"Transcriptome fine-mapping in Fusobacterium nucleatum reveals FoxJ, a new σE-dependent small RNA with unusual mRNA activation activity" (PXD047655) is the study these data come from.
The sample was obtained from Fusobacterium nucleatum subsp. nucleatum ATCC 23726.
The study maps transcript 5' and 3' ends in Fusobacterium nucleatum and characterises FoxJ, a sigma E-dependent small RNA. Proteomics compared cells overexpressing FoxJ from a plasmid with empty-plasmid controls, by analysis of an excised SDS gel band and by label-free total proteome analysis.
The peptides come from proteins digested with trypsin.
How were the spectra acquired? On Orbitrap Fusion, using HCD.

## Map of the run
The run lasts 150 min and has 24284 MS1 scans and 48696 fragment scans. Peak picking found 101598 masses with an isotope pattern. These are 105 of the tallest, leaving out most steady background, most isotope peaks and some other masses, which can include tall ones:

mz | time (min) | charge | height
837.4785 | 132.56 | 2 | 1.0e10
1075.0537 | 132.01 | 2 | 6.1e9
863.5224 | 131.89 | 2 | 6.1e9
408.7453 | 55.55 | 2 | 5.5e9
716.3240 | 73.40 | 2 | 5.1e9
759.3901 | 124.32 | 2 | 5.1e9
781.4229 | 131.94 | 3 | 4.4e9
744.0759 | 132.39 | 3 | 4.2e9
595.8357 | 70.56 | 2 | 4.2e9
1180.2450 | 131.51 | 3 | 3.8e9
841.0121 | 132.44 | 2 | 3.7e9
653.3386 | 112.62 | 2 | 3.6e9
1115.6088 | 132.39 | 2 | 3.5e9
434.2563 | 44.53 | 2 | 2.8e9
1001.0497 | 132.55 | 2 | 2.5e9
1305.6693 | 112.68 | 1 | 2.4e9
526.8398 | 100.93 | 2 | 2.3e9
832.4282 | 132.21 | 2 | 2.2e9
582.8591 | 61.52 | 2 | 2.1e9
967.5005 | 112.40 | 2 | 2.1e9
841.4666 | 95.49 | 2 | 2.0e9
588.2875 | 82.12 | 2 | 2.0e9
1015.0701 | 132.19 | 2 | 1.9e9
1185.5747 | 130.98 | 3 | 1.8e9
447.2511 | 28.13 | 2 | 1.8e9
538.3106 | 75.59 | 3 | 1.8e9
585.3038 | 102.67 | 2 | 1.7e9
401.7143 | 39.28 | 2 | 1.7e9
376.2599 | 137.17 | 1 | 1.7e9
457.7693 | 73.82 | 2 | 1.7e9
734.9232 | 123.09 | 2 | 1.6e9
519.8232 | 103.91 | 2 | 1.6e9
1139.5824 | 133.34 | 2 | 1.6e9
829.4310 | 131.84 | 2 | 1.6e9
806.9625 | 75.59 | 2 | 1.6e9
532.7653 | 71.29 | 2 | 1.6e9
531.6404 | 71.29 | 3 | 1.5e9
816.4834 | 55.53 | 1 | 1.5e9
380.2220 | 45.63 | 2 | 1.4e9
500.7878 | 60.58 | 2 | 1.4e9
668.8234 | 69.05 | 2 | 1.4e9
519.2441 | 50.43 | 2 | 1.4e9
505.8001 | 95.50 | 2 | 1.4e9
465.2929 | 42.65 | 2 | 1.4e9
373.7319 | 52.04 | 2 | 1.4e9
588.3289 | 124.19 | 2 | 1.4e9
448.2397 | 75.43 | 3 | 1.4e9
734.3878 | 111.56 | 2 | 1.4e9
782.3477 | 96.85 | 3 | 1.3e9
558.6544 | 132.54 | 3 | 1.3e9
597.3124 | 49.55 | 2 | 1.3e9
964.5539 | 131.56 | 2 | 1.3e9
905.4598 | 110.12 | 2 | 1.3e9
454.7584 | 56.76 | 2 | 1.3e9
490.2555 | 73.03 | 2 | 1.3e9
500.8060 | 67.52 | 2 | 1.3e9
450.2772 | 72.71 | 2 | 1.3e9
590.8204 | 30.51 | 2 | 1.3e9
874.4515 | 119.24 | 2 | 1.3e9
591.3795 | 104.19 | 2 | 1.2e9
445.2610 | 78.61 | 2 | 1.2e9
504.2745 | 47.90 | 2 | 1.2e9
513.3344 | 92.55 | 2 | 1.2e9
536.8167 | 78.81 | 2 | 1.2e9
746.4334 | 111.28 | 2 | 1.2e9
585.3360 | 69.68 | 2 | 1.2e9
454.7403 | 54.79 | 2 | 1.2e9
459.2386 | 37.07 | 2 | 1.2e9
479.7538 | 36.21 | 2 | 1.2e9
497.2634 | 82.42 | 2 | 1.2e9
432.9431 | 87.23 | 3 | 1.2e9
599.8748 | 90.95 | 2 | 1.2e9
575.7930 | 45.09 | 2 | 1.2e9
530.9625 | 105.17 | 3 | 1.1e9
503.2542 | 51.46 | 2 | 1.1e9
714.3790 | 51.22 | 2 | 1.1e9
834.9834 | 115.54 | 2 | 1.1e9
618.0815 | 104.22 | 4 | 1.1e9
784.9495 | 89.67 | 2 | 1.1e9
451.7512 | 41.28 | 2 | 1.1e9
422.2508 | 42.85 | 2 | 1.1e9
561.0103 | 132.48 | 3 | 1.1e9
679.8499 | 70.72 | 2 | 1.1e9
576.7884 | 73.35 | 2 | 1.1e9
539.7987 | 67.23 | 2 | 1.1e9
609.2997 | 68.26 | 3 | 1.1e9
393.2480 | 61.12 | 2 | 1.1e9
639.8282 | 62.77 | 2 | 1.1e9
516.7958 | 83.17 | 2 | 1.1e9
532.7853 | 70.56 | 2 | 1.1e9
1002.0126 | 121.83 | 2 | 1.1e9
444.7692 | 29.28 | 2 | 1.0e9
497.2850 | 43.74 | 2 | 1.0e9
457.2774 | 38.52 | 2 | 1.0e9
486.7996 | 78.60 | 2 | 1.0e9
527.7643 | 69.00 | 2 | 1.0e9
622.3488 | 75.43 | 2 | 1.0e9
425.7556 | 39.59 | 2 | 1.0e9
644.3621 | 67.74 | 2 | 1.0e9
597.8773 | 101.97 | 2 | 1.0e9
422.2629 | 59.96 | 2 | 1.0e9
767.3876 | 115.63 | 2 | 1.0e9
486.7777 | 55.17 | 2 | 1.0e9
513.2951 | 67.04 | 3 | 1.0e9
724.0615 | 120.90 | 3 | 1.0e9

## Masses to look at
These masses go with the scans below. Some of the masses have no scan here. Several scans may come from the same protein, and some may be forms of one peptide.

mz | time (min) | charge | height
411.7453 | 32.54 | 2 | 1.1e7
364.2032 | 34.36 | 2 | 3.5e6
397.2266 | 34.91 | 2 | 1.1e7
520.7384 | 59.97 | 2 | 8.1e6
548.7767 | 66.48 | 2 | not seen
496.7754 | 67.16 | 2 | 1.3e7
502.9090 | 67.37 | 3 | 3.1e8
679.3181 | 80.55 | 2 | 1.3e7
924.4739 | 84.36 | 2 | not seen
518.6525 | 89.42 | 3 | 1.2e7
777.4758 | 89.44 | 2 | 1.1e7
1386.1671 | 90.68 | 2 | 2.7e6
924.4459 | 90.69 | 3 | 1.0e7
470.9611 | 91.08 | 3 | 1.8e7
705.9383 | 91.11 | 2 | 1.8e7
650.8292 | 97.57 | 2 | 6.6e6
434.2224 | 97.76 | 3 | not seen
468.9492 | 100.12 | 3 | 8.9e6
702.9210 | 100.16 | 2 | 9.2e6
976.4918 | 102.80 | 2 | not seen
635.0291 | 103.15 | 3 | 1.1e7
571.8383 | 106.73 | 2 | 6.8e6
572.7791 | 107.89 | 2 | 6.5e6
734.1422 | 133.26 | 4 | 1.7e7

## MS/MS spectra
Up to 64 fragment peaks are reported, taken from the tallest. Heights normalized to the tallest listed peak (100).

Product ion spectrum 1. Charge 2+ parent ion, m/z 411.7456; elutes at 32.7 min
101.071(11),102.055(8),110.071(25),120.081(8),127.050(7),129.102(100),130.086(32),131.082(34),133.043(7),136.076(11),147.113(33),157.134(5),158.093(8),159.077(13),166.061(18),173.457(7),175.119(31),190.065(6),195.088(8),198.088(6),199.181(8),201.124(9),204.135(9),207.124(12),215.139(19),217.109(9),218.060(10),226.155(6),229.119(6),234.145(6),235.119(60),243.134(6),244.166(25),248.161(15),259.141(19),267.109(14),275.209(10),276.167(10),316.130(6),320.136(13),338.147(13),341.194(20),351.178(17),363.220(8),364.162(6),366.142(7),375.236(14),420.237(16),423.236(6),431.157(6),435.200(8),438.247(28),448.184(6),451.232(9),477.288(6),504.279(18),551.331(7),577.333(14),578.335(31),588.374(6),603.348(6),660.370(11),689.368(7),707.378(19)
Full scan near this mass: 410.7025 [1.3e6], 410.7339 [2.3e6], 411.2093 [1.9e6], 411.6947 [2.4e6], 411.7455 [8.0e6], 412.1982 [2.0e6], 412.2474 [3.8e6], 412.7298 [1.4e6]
Fragment annotation: 147.113 is y1; 204.135 is y2; 341.194 is y3; 438.247 is y4; 551.331 is y5; 276.167 is y5++; 159.077 is b2; 129.102 is y1-H2O; 130.086 is y1-NH3; 420.237 is y4-H2O; 131.082 is a2; 244.166 is a3; 110.071 is immonium H
First choice: SAIIPHGK (0.99)
From: 1-deoxy-D-xylulose-5-phosphate synthase (dxs, Q8R639)

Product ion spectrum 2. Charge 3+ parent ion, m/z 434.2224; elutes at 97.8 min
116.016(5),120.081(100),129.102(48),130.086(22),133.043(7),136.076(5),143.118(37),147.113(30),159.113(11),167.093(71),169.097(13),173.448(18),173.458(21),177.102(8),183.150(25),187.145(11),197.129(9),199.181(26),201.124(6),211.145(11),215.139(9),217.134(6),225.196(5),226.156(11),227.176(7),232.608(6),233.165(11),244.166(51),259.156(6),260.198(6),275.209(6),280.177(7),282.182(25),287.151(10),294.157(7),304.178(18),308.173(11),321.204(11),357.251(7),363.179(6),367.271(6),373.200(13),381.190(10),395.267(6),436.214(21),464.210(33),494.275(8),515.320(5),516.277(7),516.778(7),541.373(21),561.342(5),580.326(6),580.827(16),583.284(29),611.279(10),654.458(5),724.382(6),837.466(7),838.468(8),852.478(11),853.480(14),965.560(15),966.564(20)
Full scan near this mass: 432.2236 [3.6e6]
Fragment annotation: 147.113 is y1; 244.166 is y2; 357.251 is y3; 561.342 is y5; 304.178 is b2; 464.210 is b3; 232.608 is b3++; 611.279 is b4; 129.102 is y1-H2O; 130.086 is y1-NH3; 226.156 is y2-H2O; 287.151 is b2-NH3; 436.214 is a3; 583.284 is a4; 120.081 is immonium F; 133.043 is immonium C(cam)
First choice: RFC(cam)FEGFLPK (0.99)
From: Ribosomal RNA small subunit methyltransferase I (rsmI, D5RD52)

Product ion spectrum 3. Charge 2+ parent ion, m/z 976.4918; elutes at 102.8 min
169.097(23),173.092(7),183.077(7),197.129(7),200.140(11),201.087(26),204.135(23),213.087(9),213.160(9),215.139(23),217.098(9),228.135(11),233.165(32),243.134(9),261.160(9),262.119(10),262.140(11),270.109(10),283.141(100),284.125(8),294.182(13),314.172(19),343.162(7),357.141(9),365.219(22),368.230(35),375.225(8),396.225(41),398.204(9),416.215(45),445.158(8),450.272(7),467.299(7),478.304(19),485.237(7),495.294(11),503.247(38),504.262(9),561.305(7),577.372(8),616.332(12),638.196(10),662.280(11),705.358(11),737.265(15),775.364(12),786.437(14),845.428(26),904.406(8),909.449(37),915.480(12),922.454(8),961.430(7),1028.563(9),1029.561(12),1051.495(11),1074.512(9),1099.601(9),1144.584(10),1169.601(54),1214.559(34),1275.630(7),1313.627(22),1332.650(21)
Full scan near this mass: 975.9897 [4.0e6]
Fragment annotation: 294.182 is y2; 365.219 is y3; 478.304 is y4; 577.372 is y5; 922.454 is y8; 1051.495 is y9; 1214.559 is y10; 1313.627 is y11; 243.134 is b2; 215.139 is a2
First choice: EIPANIVYEDDDVIAFK selected as M+1 (0.95)
From: Histidine triad domain protein (HMPREF0397_0986, D5RCQ1)

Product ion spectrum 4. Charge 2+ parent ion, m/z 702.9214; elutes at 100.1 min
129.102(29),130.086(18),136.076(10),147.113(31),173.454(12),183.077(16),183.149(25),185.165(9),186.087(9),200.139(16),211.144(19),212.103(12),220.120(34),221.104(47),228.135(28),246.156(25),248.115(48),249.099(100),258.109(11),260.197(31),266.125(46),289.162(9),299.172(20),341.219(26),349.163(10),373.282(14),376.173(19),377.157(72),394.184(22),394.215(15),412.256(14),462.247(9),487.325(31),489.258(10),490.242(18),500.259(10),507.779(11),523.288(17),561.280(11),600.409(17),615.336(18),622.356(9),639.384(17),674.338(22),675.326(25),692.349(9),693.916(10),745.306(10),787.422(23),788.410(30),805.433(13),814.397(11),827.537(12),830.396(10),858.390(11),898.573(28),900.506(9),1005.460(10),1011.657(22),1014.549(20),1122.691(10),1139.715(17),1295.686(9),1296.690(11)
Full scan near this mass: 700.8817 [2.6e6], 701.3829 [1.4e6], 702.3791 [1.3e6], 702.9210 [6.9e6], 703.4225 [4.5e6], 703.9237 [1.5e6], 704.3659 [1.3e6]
Fragment annotation: 147.113 is y1; 260.197 is y2; 373.282 is y3; 487.325 is y4; 600.409 is y5; 827.537 is y7; 898.573 is y8; 1011.657 is y9; 1139.715 is y10; 266.125 is b2; 394.184 is b3; 692.349 is b6; 805.433 is b7; 129.102 is y1-H2O; 130.086 is y1-NH3; 1122.691 is y10-NH3; 248.115 is b2-H2O; 249.099 is b2-NH3; 376.173 is b3-H2O; 377.157 is b3-NH3; 489.258 is b4-H2O; 490.242 is b4-NH3; 561.280 is b5-NH3; 674.338 is b6-H2O; 675.326 is b6-NH3; 787.422 is b7-H2O; 788.410 is b7-NH3; 394.215 is b7-H2O++; 900.506 is b8-H2O; 1014.549 is b9-H2O; 507.779 is b9-H2O++; 693.916 is p-H2O++; 186.087 is int. AN; 200.139 is int. NI-CO; 228.135 is int. NI; 299.172 is int. IAN; 341.219 is int. NII; 412.256 is int. IANI
First choice: QHQIANIINLLK (0.99)
From: Ribosomal RNA small subunit methyltransferase I (rsmI, D5RD52)

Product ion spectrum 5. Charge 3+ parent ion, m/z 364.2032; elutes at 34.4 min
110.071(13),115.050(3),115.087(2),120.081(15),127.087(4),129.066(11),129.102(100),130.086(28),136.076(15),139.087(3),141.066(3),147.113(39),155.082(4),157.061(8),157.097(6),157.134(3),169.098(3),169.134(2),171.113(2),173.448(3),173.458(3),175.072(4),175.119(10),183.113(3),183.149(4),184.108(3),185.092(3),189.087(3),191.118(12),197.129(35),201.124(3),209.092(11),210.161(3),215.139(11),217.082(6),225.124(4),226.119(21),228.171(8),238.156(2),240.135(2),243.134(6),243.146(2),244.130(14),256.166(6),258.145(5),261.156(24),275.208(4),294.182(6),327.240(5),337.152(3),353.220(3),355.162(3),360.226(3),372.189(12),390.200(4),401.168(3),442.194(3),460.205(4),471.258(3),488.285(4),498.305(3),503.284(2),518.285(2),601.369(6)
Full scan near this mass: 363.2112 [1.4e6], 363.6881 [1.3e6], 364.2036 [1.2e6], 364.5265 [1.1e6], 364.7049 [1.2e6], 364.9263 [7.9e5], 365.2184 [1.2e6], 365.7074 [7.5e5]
Fragment annotation: 147.113 is y1; 261.156 is b2; 488.285 is b4; 601.369 is b5; 129.102 is y1-H2O; 130.086 is y1-NH3; 244.130 is y2-NH3; 243.146 is b2-H2O; 471.258 is b4-NH3; 120.081 is immonium F
First choice: FINILNDNK (0.25); or something unlisted (0.75)
From: Spore photoproduct lyase (PSR69_05055, A0AAX3MDW4), if the peptide is right

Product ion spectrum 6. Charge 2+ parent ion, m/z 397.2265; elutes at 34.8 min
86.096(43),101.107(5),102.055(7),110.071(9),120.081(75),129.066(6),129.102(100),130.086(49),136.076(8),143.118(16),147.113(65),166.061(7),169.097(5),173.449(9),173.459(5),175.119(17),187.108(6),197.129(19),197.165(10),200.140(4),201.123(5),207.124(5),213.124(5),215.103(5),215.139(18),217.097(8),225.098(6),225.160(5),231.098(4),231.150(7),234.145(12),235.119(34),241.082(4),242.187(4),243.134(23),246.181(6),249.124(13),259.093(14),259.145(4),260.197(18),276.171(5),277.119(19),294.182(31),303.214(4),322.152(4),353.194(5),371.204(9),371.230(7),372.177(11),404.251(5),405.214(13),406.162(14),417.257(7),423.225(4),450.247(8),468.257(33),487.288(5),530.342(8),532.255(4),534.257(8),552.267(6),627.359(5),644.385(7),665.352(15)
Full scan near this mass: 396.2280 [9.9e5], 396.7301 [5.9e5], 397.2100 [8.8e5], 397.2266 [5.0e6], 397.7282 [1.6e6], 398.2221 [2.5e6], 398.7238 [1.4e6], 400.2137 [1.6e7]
Fragment annotation: 147.113 is y1; 294.182 is y2; 423.225 is y3; 201.123 is b2; 371.230 is b4; 129.102 is y1-H2O; 130.086 is y1-NH3; 276.171 is y2-H2O; 405.214 is y3-H2O; 86.096 is immonium L/I; 101.107 is immonium K; 102.055 is immonium E; 120.081 is immonium F
First choice: LSGIEFK (0.60); or something unlisted (0.40)
From: Uncharacterized protein (HMPREF0397_0997, D5RCR2), if the peptide is right

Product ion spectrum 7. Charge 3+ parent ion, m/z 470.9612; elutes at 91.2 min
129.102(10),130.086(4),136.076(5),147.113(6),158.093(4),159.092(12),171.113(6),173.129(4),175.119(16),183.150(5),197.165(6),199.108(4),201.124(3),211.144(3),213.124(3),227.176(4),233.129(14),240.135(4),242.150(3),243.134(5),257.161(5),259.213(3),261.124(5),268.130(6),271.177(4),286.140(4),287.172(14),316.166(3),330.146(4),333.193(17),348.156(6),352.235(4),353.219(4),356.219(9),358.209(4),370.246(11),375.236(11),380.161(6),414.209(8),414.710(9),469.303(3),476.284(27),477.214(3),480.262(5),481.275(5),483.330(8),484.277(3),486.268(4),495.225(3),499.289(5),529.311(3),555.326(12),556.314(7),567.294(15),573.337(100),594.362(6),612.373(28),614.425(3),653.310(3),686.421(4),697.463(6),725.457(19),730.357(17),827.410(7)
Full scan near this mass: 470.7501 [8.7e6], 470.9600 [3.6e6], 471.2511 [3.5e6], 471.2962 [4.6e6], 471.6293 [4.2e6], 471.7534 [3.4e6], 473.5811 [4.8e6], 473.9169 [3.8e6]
Fragment annotation: 175.119 is y1; 375.236 is y3; 476.284 is y4; 573.337 is y5; 287.172 is y5++; 686.421 is y6; 257.161 is b2; 370.246 is b3; 483.330 is b4; 612.373 is b5; 725.457 is b6; 158.093 is y1-NH3; 271.177 is y2-NH3; 358.209 is y3-NH3; 555.326 is y5-H2O; 556.314 is y5-NH3; 240.135 is b2-NH3; 352.235 is b3-H2O; 353.219 is b3-NH3; 594.362 is b5-H2O; 697.463 is a6; 171.113 is int. PT-CO; 173.129 is int. SL-CO; 183.150 is int. LP-CO; 199.108 is int. PT; 201.124 is int. SL; 211.144 is int. LP; 227.176 is int. IL; 242.150 is int. QI; 243.134 is int. LE; 268.130 is int. PTS-H2O; 286.140 is int. PTS; 356.219 is int. ILE; 469.303 is int. ILEI; 484.277 is int. QILE
First choice: KQILEILPTSLR (0.99)
From: Membrane protein (tctA, D5RCY5)

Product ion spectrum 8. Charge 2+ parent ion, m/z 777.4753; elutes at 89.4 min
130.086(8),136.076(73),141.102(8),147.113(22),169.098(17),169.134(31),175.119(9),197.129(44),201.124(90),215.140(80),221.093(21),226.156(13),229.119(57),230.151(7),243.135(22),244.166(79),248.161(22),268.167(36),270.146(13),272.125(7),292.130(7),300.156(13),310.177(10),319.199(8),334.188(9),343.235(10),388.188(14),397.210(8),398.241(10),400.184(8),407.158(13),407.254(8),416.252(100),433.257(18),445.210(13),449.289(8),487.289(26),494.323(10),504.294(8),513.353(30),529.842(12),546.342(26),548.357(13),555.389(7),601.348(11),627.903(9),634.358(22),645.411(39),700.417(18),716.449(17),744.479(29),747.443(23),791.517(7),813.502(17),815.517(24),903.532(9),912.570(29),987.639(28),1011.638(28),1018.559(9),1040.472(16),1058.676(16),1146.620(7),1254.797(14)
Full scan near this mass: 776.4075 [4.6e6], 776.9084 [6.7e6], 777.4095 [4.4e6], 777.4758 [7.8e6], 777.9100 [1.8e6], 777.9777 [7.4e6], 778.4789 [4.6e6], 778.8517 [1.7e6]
Fragment annotation: 147.113 is y1; 244.166 is y2; 343.235 is y3; 555.389 is y5; 791.517 is y7; 987.639 is y9; 494.323 is y9++; 1058.676 is y10; 529.842 is y10++; 1254.797 is y12; 627.903 is y12++; 229.119 is b2; 300.156 is b3; 397.210 is b4; 130.086 is y1-NH3; 226.156 is y2-H2O; 201.124 is a2; 268.167 is int. APV; 334.188 is int. PVH; 433.257 is int. PVHV; 449.289 is int. VHVL; 546.342 is int. PVHVL; 601.348 is int. PVAPVH; 645.411 is int. PVHVLV
First choice: DIAPVAPVHVLVVPK (0.99)
From: Histidine triad domain protein (HMPREF0397_0986, D5RCQ1)

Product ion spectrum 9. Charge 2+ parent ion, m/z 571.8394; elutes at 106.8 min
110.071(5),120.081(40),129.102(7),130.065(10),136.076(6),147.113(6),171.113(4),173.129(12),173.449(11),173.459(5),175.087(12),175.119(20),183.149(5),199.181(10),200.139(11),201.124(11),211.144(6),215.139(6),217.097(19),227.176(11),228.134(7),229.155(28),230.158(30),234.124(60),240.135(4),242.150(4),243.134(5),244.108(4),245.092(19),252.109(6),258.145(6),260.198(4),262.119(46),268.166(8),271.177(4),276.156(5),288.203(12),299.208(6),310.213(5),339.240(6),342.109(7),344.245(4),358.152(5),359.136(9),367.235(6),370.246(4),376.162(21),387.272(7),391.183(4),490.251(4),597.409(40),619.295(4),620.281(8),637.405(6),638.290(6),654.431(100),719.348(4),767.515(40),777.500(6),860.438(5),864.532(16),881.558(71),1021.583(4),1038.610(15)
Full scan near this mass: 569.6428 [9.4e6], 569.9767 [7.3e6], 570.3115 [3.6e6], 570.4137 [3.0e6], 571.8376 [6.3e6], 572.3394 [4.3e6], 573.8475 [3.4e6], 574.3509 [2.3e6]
Fragment annotation: 175.119 is y1; 288.203 is y2; 387.272 is y3; 597.409 is y5; 299.208 is y5++; 654.431 is y6; 767.515 is y7; 881.558 is y8; 262.119 is b2; 376.162 is b3; 271.177 is y2-NH3; 370.246 is y3-NH3; 637.405 is y6-NH3; 864.532 is y8-NH3; 244.108 is b2-H2O; 245.092 is b2-NH3; 358.152 is b3-H2O; 359.136 is b3-NH3; 234.124 is a2; 171.113 is int. LG; 183.149 is int. PL-CO; 200.139 is int. NL-CO; 211.144 is int. PL; 228.134 is int. NL; 268.166 is int. LGP; 310.213 is int. PLV; 367.235 is int. GPLV; 120.081 is immonium F
First choice: NFNLGPLVIR (0.99)
From: 1-deoxy-D-xylulose-5-phosphate synthase (dxs, Q8R639)

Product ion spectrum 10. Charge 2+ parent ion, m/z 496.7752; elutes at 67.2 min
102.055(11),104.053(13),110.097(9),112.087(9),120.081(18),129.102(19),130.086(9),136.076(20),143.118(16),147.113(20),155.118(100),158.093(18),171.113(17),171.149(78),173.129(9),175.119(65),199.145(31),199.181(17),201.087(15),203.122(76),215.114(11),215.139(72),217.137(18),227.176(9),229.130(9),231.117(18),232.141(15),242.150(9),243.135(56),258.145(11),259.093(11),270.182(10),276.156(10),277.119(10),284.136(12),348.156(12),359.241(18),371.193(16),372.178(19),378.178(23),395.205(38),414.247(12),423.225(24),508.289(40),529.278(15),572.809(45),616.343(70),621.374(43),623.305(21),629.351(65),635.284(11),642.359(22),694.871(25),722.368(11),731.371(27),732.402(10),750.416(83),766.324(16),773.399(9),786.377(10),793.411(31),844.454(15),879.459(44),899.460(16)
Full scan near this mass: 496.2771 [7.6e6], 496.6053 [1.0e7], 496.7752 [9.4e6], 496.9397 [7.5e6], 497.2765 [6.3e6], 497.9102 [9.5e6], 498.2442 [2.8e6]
Fragment annotation: 175.119 is y1; 232.141 is y2; 395.205 is y3; 508.289 is y4; 621.374 is y5; 750.416 is y6; 879.459 is y7; 243.135 is b2; 372.178 is b3; 158.093 is y1-NH3; 215.114 is y2-NH3; 378.178 is y3-NH3; 732.402 is y6-H2O; 215.139 is a2; 102.055 is immonium E; 112.087 is immonium R-NH3; 136.076 is immonium Y
First choice: IEELIYGR (0.99)
From: 1-deoxy-D-xylulose-5-phosphate synthase (dxs, Q8R639)

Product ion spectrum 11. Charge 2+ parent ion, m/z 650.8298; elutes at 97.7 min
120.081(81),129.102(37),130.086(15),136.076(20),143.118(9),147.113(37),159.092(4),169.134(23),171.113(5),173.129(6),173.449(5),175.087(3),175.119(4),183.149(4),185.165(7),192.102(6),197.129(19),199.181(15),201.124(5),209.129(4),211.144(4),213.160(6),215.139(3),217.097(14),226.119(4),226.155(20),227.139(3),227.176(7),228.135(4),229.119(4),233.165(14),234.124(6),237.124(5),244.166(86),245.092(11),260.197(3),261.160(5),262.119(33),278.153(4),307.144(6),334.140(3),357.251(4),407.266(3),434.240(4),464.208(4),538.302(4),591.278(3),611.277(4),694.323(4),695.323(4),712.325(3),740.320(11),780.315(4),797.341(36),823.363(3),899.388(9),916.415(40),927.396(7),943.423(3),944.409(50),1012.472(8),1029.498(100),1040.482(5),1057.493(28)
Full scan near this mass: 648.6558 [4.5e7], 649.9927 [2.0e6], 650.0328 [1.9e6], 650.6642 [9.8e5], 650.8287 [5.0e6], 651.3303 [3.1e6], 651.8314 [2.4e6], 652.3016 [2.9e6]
Same neutral mass as scan 2, in a different charge state and at about the same time. The peaks in common include that scan's b3, b4, y1, y2 and y3.
Fragment annotation: 147.113 is y1; 244.166 is y2; 357.251 is y3; 464.208 is b3; 611.277 is b4; 740.320 is b5; 797.341 is b6; 944.409 is b7; 1057.493 is b8; 129.102 is y1-H2O; 130.086 is y1-NH3; 226.155 is y2-H2O; 227.139 is y2-NH3; 780.315 is b6-NH3; 712.325 is a5; 916.415 is a7; 1029.498 is a8; 183.149 is int. LP-CO; 211.144 is int. LP; 233.165 is int. FL-CO; 261.160 is int. FL; 334.140 is int. FEG; 120.081 is immonium F
First choice: RFC(cam)FEGFLPK (0.99)
From: Ribosomal RNA small subunit methyltransferase I (rsmI, D5RD52)

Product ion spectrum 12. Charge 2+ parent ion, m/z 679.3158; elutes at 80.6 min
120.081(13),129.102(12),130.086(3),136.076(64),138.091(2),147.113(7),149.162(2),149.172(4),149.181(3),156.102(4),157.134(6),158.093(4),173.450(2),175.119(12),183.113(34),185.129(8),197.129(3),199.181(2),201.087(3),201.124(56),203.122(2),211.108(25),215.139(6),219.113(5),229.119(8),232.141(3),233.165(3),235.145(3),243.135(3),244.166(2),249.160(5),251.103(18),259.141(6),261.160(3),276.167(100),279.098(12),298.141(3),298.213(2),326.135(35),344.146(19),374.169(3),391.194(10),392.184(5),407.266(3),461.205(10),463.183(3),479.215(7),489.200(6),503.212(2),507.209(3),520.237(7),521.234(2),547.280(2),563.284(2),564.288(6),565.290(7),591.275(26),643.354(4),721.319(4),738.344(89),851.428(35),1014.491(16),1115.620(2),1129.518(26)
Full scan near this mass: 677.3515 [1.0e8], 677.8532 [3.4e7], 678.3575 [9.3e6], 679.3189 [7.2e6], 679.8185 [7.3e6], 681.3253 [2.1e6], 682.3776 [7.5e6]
Fragment annotation: 175.119 is y1; 276.167 is y2; 391.194 is y3; 520.237 is y4; 591.275 is y5; 738.344 is y6; 851.428 is y7; 1014.491 is y8; 1129.518 is y9; 229.119 is b2; 344.146 is b3; 507.209 is b4; 158.093 is y1-NH3; 259.141 is y2-NH3; 374.169 is y3-NH3; 503.212 is y4-NH3; 721.319 is y6-NH3; 211.108 is b2-H2O; 326.135 is b3-H2O; 489.200 is b4-H2O; 201.124 is a2; 479.215 is a4; 201.087 is int. AE; 219.113 is int. FA; 233.165 is int. IF-CO; 251.103 is int. DY-CO; 261.160 is int. IF; 279.098 is int. DY; 392.184 is int. DYI; 463.183 is int. FAED; 120.081 is immonium F; 136.076 is immonium Y
First choice: EVDYIFAEDTR (0.99)
From: Ribosomal RNA small subunit methyltransferase I (rsmI, D5RD52)

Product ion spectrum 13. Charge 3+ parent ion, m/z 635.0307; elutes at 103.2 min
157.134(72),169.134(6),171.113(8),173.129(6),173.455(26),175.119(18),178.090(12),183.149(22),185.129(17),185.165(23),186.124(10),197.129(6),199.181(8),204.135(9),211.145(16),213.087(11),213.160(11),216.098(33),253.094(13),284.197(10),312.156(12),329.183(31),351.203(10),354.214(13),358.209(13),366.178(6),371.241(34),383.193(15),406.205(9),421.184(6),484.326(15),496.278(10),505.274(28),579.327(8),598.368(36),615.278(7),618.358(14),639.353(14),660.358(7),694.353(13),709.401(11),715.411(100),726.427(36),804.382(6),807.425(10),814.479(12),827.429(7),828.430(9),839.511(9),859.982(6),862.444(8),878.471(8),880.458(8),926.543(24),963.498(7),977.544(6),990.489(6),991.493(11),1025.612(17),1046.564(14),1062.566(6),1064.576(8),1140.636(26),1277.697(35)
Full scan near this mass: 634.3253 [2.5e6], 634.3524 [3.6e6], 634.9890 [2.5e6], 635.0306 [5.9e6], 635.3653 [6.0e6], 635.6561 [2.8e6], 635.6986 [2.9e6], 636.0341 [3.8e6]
Fragment annotation: 175.119 is y1; 371.241 is y3; 186.124 is y3++; 484.326 is y4; 598.368 is y5; 726.427 is y6; 839.511 is y7; 926.543 is y8; 1025.612 is y9; 1140.636 is y10; 1277.697 is y11; 639.353 is y11++; 859.982 is y15++; 185.129 is b2; 878.471 is b8; 977.544 is b9; 1064.576 is b10; 354.214 is y3-NH3; 709.401 is y6-NH3; 383.193 is b4-NH3; 496.278 is b5-NH3; 1046.564 is b10-H2O; 157.134 is a2; 169.134 is int. PV-CO; 183.149 is int. LP-CO; 197.129 is int. PV; 211.145 is int. LP; 216.098 is int. SQ; 253.094 is int. HD; 329.183 is int. ISQ; 366.178 is int. IHD
First choice: AISQLIHDVSIQNLPVR (0.99)
From: 1-deoxy-D-xylulose-5-phosphate synthase (dxs, Q8R639)
Likely interfering peptide: LVESYPDVAIVPIVSSGR, 3+, precursor 634.35. Ions: 213.160 is b2; 406.205 is y4; 505.274 is y5; 618.358 is y6; 715.411 is y7; 804.382 is b7; 814.479 is y8

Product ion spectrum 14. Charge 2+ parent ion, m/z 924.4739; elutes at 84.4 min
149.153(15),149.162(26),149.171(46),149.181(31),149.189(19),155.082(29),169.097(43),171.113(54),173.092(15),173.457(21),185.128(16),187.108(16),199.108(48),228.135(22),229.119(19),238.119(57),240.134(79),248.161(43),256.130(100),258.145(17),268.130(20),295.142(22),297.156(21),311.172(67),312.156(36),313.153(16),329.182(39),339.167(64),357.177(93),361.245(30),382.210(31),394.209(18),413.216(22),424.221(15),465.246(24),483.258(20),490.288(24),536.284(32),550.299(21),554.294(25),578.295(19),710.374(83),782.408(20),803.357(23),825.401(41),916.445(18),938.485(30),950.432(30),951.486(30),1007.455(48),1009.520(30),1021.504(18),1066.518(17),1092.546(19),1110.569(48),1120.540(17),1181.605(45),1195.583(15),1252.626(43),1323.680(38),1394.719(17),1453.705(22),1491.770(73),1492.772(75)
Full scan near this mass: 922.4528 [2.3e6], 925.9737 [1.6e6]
Fragment annotation: 248.161 is y2; 361.245 is y3; 490.288 is y4; 710.374 is y6; 825.401 is y7; 938.485 is y8; 1009.520 is y9; 1110.569 is y10; 1181.605 is y11; 1323.680 is y13; 1394.719 is y14; 1491.770 is y15; 199.108 is b2; 256.130 is b3; 357.177 is b4; 238.119 is b3-H2O; 339.167 is b4-H2O; 578.295 is b7-H2O; 171.113 is a2; 228.135 is a3; 329.182 is a4; 155.082 is int. PG; 169.097 is int. PA; 173.092 is int. AT; 185.128 is int. AI; 229.119 is int. ID; 240.134 is int. PAA; 311.172 is int. PAAA; 382.210 is int. PAAAA; 424.221 is int. PGTPA; 483.258 is int. PAAAAT; 1492.772 is y15 isotope
First choice: TPGTPAAAATAIDGYELTK (0.99)
From: Membrane protein (tctA, D5RCY5)

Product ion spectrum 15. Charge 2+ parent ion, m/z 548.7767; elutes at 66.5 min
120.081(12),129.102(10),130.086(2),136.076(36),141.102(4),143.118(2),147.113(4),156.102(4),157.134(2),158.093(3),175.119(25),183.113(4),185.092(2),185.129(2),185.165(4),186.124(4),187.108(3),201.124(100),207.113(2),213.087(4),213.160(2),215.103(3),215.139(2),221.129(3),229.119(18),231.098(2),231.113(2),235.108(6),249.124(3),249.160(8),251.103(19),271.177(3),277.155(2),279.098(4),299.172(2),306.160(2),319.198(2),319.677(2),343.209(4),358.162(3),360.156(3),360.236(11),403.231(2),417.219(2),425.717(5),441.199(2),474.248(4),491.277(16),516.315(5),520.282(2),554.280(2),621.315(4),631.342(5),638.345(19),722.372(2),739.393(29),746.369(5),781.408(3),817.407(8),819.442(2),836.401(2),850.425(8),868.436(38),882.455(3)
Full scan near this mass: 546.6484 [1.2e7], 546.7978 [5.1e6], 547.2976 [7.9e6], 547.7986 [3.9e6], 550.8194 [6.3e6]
Fragment annotation: 175.119 is y1; 360.236 is y3; 491.277 is y4; 638.345 is y5; 319.677 is y5++; 739.393 is y6; 868.436 is y7; 229.119 is b2; 358.162 is b3; 158.093 is y1-NH3; 343.209 is y3-NH3; 474.248 is y4-NH3; 621.315 is y5-NH3; 722.372 is y6-NH3; 850.425 is y7-H2O; 425.717 is y7-H2O++; 441.199 is b4-H2O; 201.124 is a2; 186.124 is int. GK; 213.087 is int. ET-H2O; 221.129 is int. TF-CO; 231.098 is int. ET; 231.113 is int. TF-H2O; 249.124 is int. TF; 120.081 is immonium F
First choice: DIETFMGKR (0.99)
From: Ribosomal RNA small subunit methyltransferase I (rsmI, D5RD52)

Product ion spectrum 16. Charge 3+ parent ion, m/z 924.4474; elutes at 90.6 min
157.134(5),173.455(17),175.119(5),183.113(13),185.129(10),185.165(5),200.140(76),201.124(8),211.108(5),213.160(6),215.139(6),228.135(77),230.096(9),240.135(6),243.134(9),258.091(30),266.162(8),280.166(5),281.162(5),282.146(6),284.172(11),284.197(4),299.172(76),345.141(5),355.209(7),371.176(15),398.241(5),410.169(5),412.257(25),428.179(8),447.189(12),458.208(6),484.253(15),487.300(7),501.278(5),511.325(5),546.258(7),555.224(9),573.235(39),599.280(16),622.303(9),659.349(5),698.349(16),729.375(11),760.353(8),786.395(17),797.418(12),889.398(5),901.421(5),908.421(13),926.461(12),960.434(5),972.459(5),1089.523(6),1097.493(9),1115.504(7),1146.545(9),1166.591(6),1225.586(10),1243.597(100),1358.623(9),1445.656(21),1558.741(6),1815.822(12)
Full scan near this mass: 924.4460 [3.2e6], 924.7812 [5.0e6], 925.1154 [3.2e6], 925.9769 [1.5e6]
Fragment annotation: 284.172 is y2; 355.209 is y3; 484.253 is y4; 599.280 is y5; 698.349 is y6; 797.418 is y7; 926.461 is y8; 1089.523 is y9; 1146.545 is y10; 1243.597 is y11; 622.303 is y11++; 1358.623 is y12; 1445.656 is y13; 1558.741 is y14; 1815.822 is y16; 908.421 is y16++; 228.135 is b2; 299.172 is b3; 412.257 is b4; 511.325 is b5; 266.162 is y2-H2O; 1225.586 is y11-H2O; 211.108 is b2-NH3; 281.162 is b3-H2O; 282.146 is b3-NH3; 200.140 is a2; 157.134 is int. IA-CO; 183.113 is int. VT-H2O; 185.129 is int. IA; 185.165 is int. LV-CO; 201.124 is int. VT; 213.160 is int. LV; 230.096 is int. PC(cam)-CO; 258.091 is int. PC(cam); 284.197 is int. ALV; 345.141 is int. TDAG; 371.176 is int. PC(cam)I; 447.189 is int. PGYE; 458.208 is int. PC(cam)IS; 546.258 is int. PGYEV; 573.235 is int. PC(cam)ISD
First choice: NIALVTDAGTPC(cam)ISDPGYEVVDEAHK (0.99)
From: Ribosomal RNA small subunit methyltransferase I (rsmI, D5RD52)

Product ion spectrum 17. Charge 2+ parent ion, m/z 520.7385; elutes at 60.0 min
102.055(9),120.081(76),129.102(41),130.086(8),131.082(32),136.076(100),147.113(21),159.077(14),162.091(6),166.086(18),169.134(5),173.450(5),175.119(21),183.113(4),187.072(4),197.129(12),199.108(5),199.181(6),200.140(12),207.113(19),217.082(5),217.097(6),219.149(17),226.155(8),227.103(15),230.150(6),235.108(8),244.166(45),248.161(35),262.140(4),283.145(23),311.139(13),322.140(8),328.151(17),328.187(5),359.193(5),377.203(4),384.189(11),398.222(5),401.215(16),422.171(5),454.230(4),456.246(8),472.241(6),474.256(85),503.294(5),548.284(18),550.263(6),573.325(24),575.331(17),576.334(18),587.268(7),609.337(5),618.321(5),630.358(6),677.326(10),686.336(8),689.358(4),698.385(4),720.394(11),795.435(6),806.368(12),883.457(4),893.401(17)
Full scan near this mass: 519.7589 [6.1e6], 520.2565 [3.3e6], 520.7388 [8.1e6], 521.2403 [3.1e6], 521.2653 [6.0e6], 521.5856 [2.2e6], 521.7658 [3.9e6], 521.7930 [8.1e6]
Fragment annotation: 175.119 is y1; 401.215 is y3; 548.284 is y4; 677.326 is y5; 806.368 is y6; 893.401 is y7; 235.108 is b2; 384.189 is y3-NH3; 217.097 is b2-H2O; 207.113 is a2; 102.055 is immonium E; 120.081 is immonium F
First choice: FSEEFPER (0.99)
From: 1-deoxy-D-xylulose-5-phosphate synthase (dxs, Q8R639)
Likely interfering peptide: SAYFVPETK, 2+, precursor 521.27. Ions: 147.113 is y1; 159.077 is b2; 248.161 is y2; 322.140 is b3; 377.203 is y3; 474.256 is y4; 573.325 is y5; 720.394 is y6; 883.457 is y7

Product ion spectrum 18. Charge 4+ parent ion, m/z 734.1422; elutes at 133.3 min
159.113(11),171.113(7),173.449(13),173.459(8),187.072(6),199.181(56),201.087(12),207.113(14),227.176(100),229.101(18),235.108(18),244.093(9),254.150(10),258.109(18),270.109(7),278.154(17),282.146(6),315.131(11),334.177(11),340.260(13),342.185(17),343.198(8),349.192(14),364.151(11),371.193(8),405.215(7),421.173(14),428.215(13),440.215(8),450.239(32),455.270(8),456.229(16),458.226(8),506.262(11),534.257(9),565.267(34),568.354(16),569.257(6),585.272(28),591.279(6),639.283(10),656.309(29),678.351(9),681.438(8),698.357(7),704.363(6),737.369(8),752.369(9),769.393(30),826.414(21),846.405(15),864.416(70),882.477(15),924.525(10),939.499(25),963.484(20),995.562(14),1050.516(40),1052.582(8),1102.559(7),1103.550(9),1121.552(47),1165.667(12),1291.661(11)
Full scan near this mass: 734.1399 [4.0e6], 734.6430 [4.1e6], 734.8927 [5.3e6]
Fragment annotation: no ion series assigned
First choice: unassigned
Several fragments fit a peptide of similar m/z: ILIPMINEAIGIYAEGIASVEGIDTAMK, 4+, precursor 733.89. Ions: 227.176 is b2; 278.154 is y2; 340.260 is b3; 349.192 is y3; 450.239 is y4; 565.267 is y5; 568.354 is b5; 678.351 is y6; 681.438 is b6; 864.416 is y8; 924.525 is b8; 963.484 is y9; 995.562 is b9; 1050.516 is y10; 1121.552 is y11; 1165.667 is b11; 1291.661 is y13

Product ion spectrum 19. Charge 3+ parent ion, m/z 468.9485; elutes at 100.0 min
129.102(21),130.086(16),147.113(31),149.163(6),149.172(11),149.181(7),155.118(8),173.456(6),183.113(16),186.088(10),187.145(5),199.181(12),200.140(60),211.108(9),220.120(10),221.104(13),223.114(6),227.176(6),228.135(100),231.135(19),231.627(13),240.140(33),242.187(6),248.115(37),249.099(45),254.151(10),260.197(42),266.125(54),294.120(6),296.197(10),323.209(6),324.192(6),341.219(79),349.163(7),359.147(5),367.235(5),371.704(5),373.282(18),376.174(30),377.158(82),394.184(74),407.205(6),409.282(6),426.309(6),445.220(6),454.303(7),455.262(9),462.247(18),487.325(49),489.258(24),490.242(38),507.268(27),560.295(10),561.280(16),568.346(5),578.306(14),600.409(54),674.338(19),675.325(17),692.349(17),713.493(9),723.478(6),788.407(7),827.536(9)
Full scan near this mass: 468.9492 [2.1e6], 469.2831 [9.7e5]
Same neutral mass as scan 4, in a different charge state and at about the same time. Shared peaks include that scan's b3, b6, y1, y2, y3, y4, y5 and y7.
Fragment annotation: 147.113 is y1; 260.197 is y2; 373.282 is y3; 187.145 is y3++; 487.325 is y4; 600.409 is y5; 713.493 is y6; 827.536 is y7; 266.125 is b2; 394.184 is b3; 507.268 is b4; 578.306 is b5; 692.349 is b6; 129.102 is y1-H2O; 130.086 is y1-NH3; 242.187 is y2-H2O; 248.115 is b2-H2O; 249.099 is b2-NH3; 376.174 is b3-H2O; 377.158 is b3-NH3; 489.258 is b4-H2O; 490.242 is b4-NH3; 560.295 is b5-H2O; 561.280 is b5-NH3; 674.338 is b6-H2O; 675.325 is b6-NH3; 788.407 is b7-NH3; 186.088 is int. AN; 199.181 is int. II-CO; 200.140 is int. NI-CO; 227.176 is int. II; 228.135 is int. NI; 341.219 is int. NII; 454.303 is int. IINL; 455.262 is int. NIIN
First choice: QHQIANIINLLK (0.99)
From: Ribosomal RNA small subunit methyltransferase I (rsmI, D5RD52)

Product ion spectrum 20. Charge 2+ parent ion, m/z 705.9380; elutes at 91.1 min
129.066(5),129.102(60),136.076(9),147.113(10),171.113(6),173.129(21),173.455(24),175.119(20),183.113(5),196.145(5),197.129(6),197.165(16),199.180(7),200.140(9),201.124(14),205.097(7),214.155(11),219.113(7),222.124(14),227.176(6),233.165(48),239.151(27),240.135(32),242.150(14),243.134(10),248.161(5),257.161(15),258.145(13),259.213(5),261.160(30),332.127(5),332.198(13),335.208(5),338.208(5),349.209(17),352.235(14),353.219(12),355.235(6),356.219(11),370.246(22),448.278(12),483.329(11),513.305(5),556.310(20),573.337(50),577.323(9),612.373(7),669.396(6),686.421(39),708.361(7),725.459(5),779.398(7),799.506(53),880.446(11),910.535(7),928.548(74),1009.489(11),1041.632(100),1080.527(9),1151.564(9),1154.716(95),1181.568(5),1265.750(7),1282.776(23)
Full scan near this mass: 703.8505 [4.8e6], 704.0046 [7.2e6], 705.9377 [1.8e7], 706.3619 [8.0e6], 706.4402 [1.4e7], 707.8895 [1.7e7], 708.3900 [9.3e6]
Same neutral mass as scan 7, at another charge and at about the same time. Shared peaks include that scan's b2, b3, b4, b5, b6, y1, y5 and y6.
Fragment annotation: 175.119 is y1; 573.337 is y5; 686.421 is y6; 799.506 is y7; 928.548 is y8; 1041.632 is y9; 1154.716 is y10; 1282.776 is y11; 257.161 is b2; 370.246 is b3; 483.329 is b4; 612.373 is b5; 725.459 is b6; 556.310 is y5-NH3; 669.396 is y6-NH3; 910.535 is y8-H2O; 1265.750 is y11-NH3; 239.151 is b2-H2O; 240.135 is b2-NH3; 352.235 is b3-H2O; 353.219 is b3-NH3; 173.129 is int. SL-CO; 183.113 is int. SL-H2O; 199.180 is int. IL-CO; 201.124 is int. SL; 214.155 is int. QI-CO; 227.176 is int. IL; 242.150 is int. QI; 243.134 is int. LE; 338.208 is int. ILE-H2O; 355.235 is int. QIL; 356.219 is int. ILE
First choice: KQILEILPTSLR (0.99)
From: Membrane protein (tctA, D5RCY5)
Likely interfering peptide: LFAAETAMEVTTK, 2+, precursor 706.36. Ions: 147.113 is y1; 248.161 is y2; 261.160 is b2; 332.198 is b3; 349.209 is y3; 448.278 is y4; 577.323 is y5; 708.361 is y6; 779.398 is y7; 880.446 is y8; 1009.489 is y9; 1080.527 is y10; 1151.564 is y11

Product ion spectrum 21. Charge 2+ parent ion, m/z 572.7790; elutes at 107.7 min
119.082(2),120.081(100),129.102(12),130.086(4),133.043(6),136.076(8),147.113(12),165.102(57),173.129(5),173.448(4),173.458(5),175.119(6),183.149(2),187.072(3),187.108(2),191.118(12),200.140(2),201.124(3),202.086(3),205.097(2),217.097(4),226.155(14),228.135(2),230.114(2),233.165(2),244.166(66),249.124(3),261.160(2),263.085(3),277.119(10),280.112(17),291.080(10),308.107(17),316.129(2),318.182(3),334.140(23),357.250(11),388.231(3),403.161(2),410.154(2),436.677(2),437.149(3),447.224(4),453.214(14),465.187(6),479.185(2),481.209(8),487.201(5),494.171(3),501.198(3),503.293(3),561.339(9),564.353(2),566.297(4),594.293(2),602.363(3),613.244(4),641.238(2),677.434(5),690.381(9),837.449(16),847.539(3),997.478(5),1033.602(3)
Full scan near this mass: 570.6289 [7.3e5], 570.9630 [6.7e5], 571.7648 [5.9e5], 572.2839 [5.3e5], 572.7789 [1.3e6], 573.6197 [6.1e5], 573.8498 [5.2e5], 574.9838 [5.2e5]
Against scan 11, this peptide measures about 156.10 Da lighter. The peaks in common include scan 11's y1, y2 and y3. Shifted by that mass: that scan's b3 to 308.107 (b2 here), b6 to 641.238 (b5 here).
Fragment annotation: 147.113 is y1; 244.166 is y2; 357.250 is y3; 561.339 is y5; 690.381 is y6; 837.449 is y7; 997.478 is y8; 308.107 is b2; 641.238 is b5; 129.102 is y1-H2O; 130.086 is y1-NH3; 226.155 is y2-H2O; 280.112 is a2; 613.244 is a5; 187.072 is int. EG; 205.097 is int. GF; 233.165 is int. FL-CO; 249.124 is int. FE-CO; 261.160 is int. FL; 277.119 is int. FE; 316.129 is int. FEG-H2O; 318.182 is int. GFL; 334.140 is int. FEG; 437.149 is int. C(cam)FE; 447.224 is int. EGFL; 481.209 is int. FEGF; 494.171 is int. C(cam)FEG; 120.081 is immonium F; 133.043 is immonium C(cam)
First choice: FC(cam)FEGFLPK (0.99)
From: Ribosomal RNA small subunit methyltransferase I (rsmI, D5RD52)

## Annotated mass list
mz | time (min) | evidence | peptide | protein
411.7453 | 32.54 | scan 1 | SAIIPHGK | dxs
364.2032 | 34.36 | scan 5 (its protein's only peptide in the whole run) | FINILNDNK (only a guess) | Spore photoproduct lyase (A0AAX3MDW4), if the peptide is right (rests on one peptide)
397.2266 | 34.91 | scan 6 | LSGIEFK (uncertain) | Uncharacterized protein (D5RCR2), if the peptide is right
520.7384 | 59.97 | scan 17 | FSEEFPER | dxs
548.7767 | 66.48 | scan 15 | DIETFMGKR | rsmI
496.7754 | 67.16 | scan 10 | IEELIYGR | dxs
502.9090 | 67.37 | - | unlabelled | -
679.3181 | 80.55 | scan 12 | EVDYIFAEDTR | rsmI
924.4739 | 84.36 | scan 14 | TPGTPAAAATAIDGYELTK | tctA
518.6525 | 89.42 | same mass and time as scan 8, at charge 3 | DIAPVAPVHVLVVPK | Histidine triad domain protein (D5RCQ1)
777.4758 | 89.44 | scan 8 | DIAPVAPVHVLVVPK | Histidine triad domain protein (D5RCQ1)
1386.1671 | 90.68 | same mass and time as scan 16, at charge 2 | NIALVTDAGTPC(cam)ISDPGYEVVDEAHK | rsmI
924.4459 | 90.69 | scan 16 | NIALVTDAGTPC(cam)ISDPGYEVVDEAHK | rsmI
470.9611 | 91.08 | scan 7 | KQILEILPTSLR | tctA
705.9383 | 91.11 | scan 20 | KQILEILPTSLR | tctA
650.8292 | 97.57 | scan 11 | RFC(cam)FEGFLPK | rsmI
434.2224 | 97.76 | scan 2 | RFC(cam)FEGFLPK | rsmI
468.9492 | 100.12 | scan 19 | QHQIANIINLLK | rsmI
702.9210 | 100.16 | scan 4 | QHQIANIINLLK | rsmI
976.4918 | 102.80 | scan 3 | EIPANIVYEDDDVIAFK selected as M+1 | Histidine triad domain protein (D5RCQ1)
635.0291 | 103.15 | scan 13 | AISQLIHDVSIQNLPVR | dxs
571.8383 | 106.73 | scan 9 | NFNLGPLVIR | dxs
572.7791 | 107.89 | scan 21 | FC(cam)FEGFLPK | rsmI
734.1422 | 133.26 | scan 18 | unlabelled | -

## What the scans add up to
- Scans 1, 9, 10, 13 and 17: 5 peptides of 1-deoxy-D-xylulose-5-phosphate synthase (dxs, Q8R639). These scans cover residues 328-335, 372-388, 439-448, 565-572 and 591-598 of its 600 residues.
- Scans 2, 4, 11, 12, 15, 16, 19 and 21: 6 peptides of Ribosomal RNA small subunit methyltransferase I (rsmI, D5RD52). These scans cover residues 25-35, 59-70, 74-99, 126-135 and 169-177 of its 235 residues.
- Scans 3 and 8: 2 peptides of Histidine triad domain protein (HMPREF0397_0986, D5RCQ1). These scans cover residues 12-43 of its 112 residues.
- Scans 7, 14 and 20: 2 peptides of Membrane protein (tctA, D5RCY5). These scans cover residues 81-99 and 242-253 of its 494 residues.